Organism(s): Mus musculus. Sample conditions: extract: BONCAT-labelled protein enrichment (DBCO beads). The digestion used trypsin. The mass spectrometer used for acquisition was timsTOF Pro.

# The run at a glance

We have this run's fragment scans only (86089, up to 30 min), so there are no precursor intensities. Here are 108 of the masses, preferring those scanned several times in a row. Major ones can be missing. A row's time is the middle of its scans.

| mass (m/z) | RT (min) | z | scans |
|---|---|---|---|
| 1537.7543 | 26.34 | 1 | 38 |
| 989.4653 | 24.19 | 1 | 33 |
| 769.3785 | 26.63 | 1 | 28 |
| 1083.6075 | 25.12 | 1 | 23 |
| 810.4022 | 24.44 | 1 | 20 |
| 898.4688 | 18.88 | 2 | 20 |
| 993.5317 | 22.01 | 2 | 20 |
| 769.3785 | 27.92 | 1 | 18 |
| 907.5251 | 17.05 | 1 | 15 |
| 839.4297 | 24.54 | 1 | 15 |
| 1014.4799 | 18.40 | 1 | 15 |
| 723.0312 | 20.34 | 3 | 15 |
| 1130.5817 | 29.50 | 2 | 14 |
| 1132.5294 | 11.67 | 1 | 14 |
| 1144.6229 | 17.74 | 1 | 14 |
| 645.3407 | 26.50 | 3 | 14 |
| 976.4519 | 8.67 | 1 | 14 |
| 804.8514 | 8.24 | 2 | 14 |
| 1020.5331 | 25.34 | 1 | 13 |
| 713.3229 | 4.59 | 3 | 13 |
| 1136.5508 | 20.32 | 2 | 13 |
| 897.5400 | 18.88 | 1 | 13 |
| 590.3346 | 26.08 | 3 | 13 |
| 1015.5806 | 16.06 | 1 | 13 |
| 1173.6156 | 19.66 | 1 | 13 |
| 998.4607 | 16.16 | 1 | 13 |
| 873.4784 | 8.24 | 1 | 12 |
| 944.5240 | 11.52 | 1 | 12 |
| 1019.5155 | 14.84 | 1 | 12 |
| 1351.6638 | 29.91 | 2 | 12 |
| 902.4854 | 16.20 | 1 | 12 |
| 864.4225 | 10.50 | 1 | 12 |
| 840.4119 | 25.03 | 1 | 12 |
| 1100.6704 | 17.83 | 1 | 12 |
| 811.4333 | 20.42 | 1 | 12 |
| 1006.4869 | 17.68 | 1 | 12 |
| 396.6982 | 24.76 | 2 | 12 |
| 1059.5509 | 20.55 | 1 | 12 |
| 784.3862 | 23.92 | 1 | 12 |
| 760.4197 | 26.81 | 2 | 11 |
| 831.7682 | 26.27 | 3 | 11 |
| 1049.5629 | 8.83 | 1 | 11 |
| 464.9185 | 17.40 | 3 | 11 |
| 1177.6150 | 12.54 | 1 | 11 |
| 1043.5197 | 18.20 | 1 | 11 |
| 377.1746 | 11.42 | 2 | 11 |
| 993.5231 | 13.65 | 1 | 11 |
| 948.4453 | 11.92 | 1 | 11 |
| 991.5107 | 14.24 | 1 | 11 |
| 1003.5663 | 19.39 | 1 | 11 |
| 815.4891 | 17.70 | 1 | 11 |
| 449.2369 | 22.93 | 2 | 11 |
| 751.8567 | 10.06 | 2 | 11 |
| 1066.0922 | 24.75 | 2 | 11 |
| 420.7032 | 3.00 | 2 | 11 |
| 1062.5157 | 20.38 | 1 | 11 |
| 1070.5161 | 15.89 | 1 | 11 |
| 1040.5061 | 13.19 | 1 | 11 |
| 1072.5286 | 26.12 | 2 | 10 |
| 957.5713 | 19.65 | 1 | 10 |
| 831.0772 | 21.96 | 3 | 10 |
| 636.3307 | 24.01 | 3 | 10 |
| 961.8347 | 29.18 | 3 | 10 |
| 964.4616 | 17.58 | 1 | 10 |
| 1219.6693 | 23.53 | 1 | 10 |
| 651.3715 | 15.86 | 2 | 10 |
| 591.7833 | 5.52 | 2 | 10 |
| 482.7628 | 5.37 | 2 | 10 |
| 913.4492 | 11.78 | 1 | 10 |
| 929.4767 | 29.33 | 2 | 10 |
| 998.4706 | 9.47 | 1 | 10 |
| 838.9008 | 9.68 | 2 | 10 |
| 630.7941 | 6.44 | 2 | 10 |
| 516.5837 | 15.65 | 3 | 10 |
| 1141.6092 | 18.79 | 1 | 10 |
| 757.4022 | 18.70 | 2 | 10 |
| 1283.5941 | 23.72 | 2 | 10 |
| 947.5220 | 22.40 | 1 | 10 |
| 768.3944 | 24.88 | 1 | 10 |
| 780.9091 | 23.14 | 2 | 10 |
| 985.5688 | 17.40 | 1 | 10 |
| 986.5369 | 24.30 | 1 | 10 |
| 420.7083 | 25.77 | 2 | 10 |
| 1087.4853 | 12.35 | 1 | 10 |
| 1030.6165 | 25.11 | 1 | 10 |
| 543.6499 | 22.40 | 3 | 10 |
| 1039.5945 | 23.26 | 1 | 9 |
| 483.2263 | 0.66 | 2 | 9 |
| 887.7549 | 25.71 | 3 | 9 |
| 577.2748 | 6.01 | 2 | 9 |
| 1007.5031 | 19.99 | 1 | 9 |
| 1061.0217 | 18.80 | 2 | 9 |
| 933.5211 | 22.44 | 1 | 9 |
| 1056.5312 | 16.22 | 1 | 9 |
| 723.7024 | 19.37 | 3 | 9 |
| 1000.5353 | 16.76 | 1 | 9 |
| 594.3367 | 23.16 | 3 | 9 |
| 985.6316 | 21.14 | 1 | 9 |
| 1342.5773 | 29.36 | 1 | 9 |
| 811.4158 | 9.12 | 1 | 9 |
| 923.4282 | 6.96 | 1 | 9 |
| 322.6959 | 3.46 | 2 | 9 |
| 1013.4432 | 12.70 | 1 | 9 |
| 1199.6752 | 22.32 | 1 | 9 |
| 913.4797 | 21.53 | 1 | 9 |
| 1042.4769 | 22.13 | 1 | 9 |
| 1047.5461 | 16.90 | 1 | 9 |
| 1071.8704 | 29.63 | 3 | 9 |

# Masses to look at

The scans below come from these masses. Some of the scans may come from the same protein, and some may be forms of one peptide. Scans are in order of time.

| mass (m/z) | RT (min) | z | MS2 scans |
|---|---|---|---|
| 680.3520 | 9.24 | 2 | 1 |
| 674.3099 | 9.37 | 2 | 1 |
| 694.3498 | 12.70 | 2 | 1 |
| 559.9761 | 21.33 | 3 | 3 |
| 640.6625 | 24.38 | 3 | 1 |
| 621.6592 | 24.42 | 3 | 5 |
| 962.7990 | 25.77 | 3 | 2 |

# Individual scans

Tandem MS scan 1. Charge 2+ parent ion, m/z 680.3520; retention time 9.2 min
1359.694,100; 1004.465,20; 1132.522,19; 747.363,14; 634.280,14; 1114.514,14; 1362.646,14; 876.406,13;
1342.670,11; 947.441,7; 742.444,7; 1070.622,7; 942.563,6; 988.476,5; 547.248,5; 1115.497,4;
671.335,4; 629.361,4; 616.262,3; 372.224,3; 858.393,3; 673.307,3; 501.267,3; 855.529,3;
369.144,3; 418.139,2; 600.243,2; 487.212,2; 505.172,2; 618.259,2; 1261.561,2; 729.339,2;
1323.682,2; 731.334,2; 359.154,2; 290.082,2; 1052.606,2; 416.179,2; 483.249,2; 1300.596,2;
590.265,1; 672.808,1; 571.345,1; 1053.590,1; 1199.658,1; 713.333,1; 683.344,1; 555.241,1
Matched peaks: 372.224 y3, 501.267 y4, 629.361 y5, 742.444 y6, 855.529 y7, 942.563 y8, 1070.622 y9, 1199.658 y10, 290.082 b2, 418.139 b3, 505.172 b4, 618.259 b5, 731.334 b6, 988.476 b8, 1052.606 y9-H2O, 1053.590 y9-NH3, 600.243 b5-H2O, 713.333 b6-H2O, 1359.694 precursor
Interpretation: C[Carbamidomethyl]EQSLLKEPQK (high)
Source protein: Neurochondrin (Ncdn, Q9Z0E0)

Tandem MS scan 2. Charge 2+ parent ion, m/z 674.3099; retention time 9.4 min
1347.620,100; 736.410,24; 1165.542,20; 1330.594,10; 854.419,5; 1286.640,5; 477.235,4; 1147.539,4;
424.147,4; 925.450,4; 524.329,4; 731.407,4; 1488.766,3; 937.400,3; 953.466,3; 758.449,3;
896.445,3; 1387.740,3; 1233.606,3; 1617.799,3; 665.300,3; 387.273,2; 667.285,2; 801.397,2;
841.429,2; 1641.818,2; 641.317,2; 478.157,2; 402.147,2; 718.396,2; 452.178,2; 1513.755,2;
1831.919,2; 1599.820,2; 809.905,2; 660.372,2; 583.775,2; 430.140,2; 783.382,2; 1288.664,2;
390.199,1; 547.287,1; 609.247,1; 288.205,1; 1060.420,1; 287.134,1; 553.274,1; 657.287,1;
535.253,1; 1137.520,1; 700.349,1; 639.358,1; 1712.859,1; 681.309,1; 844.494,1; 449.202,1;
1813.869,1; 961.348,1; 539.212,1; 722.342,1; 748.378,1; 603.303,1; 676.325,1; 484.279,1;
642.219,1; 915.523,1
Matched peaks: 288.205 y2, 387.273 y3, 524.329 y4, 639.358 y5, 736.410 y6, 896.445 y7, 953.466 y8, 477.235 y8^2, 1165.542 y10, 452.178 b5, 961.348 b9, 1060.420 b10, 718.396 y6-H2O, 1147.539 y10-H2O, 665.300 precursor-H2O^2, 1347.620 precursor, 430.140 PDGC[Carbamidomethyl] internal, 642.219 PDGC[Carbamidomethyl]PD internal
Interpretation: [Glu->pyro-Glu]-EAPDGC[Carbamidomethyl]PDHVLR (medium)
Source protein: Neurochondrin (Ncdn, Q9Z0E0), if the peptide is right

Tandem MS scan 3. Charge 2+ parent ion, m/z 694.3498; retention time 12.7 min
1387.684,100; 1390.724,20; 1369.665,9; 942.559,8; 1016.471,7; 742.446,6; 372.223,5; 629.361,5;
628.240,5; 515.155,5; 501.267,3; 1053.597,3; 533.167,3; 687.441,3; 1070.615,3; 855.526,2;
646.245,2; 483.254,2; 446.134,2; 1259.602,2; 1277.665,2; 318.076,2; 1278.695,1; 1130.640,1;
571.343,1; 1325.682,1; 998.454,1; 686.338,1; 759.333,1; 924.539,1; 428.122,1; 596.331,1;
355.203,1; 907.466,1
Compared with scan 1, this peptide measures about 28.00 Da heavier. Shared peaks include scan 1's y3, y4, y5, y6, y7, y8 and y9. Moved by the same mass: that scan's b2 to 318.076, b3 to 446.134, b4 to 533.167, b5 to 646.245, b6 to 759.333.
Matched peaks: 372.223 y3, 501.267 y4, 629.361 y5, 742.446 y6, 855.526 y7, 942.559 y8, 1070.615 y9, 318.076 b2, 446.134 b3, 533.167 b4, 646.245 b5, 759.333 b6, 1016.471 b8, 483.254 y4-H2O, 924.539 y8-H2O, 1053.597 y9-NH3, 428.122 b3-H2O, 515.155 b4-H2O, 628.240 b5-H2O, 998.454 b8-H2O, 1387.684 precursor
Interpretation: [Formyl]-C[Carbamidomethyl]EQSLLKEPQK (fairly high)
Source protein: Neurochondrin (Ncdn, Q9Z0E0)

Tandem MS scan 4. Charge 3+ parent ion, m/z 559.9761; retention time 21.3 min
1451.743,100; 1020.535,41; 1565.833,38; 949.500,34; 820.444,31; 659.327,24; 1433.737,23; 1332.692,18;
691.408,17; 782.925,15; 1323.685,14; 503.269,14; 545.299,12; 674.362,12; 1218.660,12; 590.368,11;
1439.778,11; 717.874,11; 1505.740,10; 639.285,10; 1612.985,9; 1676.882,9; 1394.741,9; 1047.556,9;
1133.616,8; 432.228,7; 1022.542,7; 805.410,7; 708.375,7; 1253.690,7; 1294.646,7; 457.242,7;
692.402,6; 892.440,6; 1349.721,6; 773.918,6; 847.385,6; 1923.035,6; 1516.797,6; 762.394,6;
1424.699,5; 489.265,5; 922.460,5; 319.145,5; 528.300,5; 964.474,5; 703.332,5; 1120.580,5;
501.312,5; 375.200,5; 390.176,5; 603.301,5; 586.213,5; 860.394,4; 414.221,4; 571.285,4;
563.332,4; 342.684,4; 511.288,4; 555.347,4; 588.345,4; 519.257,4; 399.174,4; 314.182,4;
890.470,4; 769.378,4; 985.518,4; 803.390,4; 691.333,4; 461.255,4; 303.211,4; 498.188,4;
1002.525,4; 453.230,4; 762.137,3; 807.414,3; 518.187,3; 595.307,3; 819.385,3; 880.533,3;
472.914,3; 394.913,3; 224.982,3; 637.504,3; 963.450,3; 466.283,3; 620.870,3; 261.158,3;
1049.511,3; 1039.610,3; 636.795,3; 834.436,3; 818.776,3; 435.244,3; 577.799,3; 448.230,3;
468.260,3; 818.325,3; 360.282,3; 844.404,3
Matched peaks: 303.211 y2, 590.368 y5, 691.408 y6, 820.444 y7, 949.500 y8, 1020.535 y9, 1133.616 y10, 1323.685 y11, 1394.741 y12, 1451.743 y13, 782.925 y14^2, 545.299 b5, 1002.525 y9-H2O, 1433.737 y13-H2O, 717.874 y13-NH3^2, 773.918 y14-H2O^2, 375.200 AW[Trp->Kynurenin]L internal
Interpretation: ILGAW[Trp->Kynurenin]LAEETSSLRK (fairly high)
Source protein: Neurochondrin (Ncdn, Q9Z0E0)

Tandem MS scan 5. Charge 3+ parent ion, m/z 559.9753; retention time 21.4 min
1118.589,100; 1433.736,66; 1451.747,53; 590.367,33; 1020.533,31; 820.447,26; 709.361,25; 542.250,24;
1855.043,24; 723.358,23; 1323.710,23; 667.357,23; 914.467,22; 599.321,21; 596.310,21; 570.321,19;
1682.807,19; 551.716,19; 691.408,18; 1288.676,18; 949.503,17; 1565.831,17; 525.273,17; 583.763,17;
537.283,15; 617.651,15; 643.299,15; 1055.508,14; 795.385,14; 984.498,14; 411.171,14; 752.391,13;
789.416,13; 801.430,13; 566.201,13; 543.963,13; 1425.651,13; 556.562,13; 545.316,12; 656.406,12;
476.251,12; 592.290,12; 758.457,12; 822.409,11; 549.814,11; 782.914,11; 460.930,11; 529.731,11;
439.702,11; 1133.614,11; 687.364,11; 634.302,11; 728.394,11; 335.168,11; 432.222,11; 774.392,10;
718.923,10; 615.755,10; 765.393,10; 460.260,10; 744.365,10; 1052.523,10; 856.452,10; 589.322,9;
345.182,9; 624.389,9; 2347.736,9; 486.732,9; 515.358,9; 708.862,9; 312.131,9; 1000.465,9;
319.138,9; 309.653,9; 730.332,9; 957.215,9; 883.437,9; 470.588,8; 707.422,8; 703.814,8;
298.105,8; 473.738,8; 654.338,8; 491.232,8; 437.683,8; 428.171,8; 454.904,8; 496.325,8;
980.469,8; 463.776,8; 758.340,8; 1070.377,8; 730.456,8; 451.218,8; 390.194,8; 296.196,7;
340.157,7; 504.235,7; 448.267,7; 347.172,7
Same precursor as scan 4 and at about the same time. Recurring here: scan 4's y6, y7, y8, y9, y10, y11, y13 and y14^2.
Matched peaks: 590.367 y5, 691.408 y6, 820.447 y7, 949.503 y8, 1020.533 y9, 1133.614 y10, 1323.710 y11, 1451.747 y13, 782.914 y14^2, 545.316 b5, 1433.736 y13-H2O, 774.392 y14-NH3^2, 319.138 GAW[Trp->Kynurenin] internal, 432.222 LGAW[Trp->Kynurenin] internal
Interpretation: ILGAW[Trp->Kynurenin]LAEETSSLRK (fairly high)
Source protein: Neurochondrin (Ncdn, Q9Z0E0)

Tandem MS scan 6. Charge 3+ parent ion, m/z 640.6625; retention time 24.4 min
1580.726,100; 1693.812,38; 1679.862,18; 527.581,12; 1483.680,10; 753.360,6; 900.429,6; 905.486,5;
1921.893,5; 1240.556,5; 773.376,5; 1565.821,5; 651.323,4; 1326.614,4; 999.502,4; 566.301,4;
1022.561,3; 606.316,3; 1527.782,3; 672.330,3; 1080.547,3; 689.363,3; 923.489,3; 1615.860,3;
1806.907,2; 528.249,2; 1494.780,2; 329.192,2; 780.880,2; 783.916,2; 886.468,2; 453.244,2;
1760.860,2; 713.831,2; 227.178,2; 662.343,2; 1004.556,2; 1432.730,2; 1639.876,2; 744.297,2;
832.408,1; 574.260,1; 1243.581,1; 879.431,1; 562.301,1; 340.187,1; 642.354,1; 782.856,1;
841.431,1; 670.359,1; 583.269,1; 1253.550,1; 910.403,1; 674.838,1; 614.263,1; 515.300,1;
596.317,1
Matched peaks: 329.192 y3, 672.330 y6, 773.376 y7, 886.468 y8, 1080.547 y9, 1240.556 y10, 713.831 y11^2, 1483.680 y12, 1580.726 y13, 527.581 y13^3, 1693.812 y14, 1806.907 y15, 227.178 b2
Interpretation: LLLPGWC[Carbamidomethyl]H[Carbamidomethyl]LTVEDGPR (fairly high)
Source protein: Neurochondrin (Ncdn, Q9Z0E0)

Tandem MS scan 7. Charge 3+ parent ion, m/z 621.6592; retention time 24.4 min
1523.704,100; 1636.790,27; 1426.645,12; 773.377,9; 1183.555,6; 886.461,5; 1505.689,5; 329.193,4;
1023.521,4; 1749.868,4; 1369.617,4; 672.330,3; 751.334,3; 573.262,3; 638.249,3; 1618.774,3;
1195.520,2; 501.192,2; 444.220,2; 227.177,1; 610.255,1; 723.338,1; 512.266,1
Against scan 6, this peptide measures about 57.01 Da lighter. Shared peaks include that scan's b2, y3, y6, y7 and y8. Moved by the same mass: scan 6's y9 to 1023.521, y10 to 1183.555, y12 to 1426.645, y13 to 1523.704, y14 to 1636.790.
Matched peaks: 329.193 y3, 444.220 y4, 573.262 y5, 672.330 y6, 773.377 y7, 886.461 y8, 1023.521 y9, 512.266 y9^2, 1183.555 y10, 1426.645 y12, 1523.704 y13, 1636.790 y14, 1749.868 y15, 227.177 b2, 1505.689 y13-H2O, 1618.774 y14-H2O, 501.192 PGWC[Carbamidomethyl] internal, 638.249 PGWC[Carbamidomethyl]H internal, 751.334 PGWC[Carbamidomethyl]HL internal
Interpretation: LLLPGWC[Carbamidomethyl]HLTVEDGPR (high)
Source protein: Neurochondrin (Ncdn, Q9Z0E0)

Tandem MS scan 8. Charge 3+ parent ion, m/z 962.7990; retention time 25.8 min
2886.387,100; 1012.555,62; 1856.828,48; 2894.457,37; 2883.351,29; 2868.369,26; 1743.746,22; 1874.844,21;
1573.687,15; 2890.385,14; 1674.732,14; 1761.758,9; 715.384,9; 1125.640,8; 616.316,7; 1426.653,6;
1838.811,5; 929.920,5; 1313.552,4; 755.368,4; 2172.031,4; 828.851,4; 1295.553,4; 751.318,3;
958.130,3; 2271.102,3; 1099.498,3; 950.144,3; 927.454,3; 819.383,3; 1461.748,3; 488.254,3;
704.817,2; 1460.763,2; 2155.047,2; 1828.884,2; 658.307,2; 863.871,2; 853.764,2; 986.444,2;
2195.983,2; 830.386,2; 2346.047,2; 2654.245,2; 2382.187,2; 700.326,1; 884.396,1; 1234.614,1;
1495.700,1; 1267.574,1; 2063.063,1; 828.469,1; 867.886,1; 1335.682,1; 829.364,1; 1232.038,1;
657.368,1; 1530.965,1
Matched peaks: 488.254 y4, 616.316 y5, 715.384 y6, 828.469 y7, 1012.555 y9, 1125.640 y10, 657.368 y12^2, 1460.763 y13, 751.318 b6, 1313.552 b11, 1426.653 b12, 1573.687 b13, 1674.732 b14, 1761.758 b15, 1874.844 b16, 986.444 b17^2, 2172.031 b19, 2271.102 b20, 1295.553 b11-H2O, 704.817 b12-H2O^2, 828.851 b14-H2O^2, 829.364 b14-NH3^2, 1743.746 b15-H2O, 1856.828 b16-H2O, 2886.387 precursor
Interpretation: RDAC[Carbamidomethyl]FTSLM[Oxidation]NTLM[Oxidation]TSLPSLVQQQGR (high)
Source protein: Neurochondrin (Ncdn, Q9Z0E0)

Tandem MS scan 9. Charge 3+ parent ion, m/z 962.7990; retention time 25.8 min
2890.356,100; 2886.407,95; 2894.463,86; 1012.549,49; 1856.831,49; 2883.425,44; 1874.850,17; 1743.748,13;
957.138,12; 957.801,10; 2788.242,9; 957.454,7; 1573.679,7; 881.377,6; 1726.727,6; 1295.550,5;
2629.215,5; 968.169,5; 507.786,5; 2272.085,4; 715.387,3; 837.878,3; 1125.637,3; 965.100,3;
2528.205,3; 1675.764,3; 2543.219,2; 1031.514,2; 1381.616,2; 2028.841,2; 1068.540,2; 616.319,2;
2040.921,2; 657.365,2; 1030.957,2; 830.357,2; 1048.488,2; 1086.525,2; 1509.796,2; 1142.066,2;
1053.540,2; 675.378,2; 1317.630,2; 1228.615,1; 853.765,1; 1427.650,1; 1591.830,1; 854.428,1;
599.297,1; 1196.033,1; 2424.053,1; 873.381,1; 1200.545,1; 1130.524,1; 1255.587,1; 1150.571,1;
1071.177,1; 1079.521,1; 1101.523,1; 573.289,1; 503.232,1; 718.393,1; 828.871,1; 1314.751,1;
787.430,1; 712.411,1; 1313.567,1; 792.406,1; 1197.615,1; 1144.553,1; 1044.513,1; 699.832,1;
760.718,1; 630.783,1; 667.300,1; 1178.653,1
The same precursor as scan 8 and at about the same time. Shared peaks include that scan's b11, b13, b16, y5, y6, y9, y10 and y12^2.
Matched peaks: 616.319 y5, 715.387 y6, 1012.549 y9, 1125.637 y10, 657.365 y12^2, 787.430 y14^2, 1068.540 y19^2, 1313.567 b11, 1573.679 b13, 837.878 b14^2, 881.377 b15^2, 1874.850 b16, 1086.525 b19^2, 599.297 y5-NH3, 1295.550 b11-H2O, 828.871 b14-H2O^2, 1743.748 b15-H2O, 1856.831 b16-H2O, 2040.921 b18-H2O, 1255.587 b22-NH3^2, 957.138 precursor-NH3^3, 2886.407 precursor
Interpretation: RDAC[Carbamidomethyl]FTSLM[Oxidation]NTLM[Oxidation]TSLPSLVQQQGR (fairly high)
Source protein: Neurochondrin (Ncdn, Q9Z0E0)

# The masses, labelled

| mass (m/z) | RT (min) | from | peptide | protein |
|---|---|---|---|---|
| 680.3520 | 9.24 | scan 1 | C[Carbamidomethyl]EQSLLKEPQK | Ncdn |
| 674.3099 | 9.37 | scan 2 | [Glu->pyro-Glu]-EAPDGC[Carbamidomethyl]PDHVLR (uncertain) | Ncdn, if the peptide is right |
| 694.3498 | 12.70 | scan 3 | [Formyl]-C[Carbamidomethyl]EQSLLKEPQK | Ncdn |
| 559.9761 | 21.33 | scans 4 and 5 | ILGAW[Trp->Kynurenin]LAEETSSLRK | Ncdn |
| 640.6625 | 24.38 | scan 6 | LLLPGWC[Carbamidomethyl]H[Carbamidomethyl]LTVEDGPR | Ncdn |
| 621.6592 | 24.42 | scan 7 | LLLPGWC[Carbamidomethyl]HLTVEDGPR | Ncdn |
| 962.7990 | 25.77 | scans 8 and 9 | RDAC[Carbamidomethyl]FTSLM[Oxidation]NTLM[Oxidation]TSLPSLVQQQGR | Ncdn |

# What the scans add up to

- Scans 1, 3, 4, 5, 6, 7, 8 and 9: 4 peptides of Neurochondrin (Ncdn, Q9Z0E0). These scans cover residues 351-361, 398-412, 463-478 and 538-562 of its 729 residues. Scan 2 may belong here too.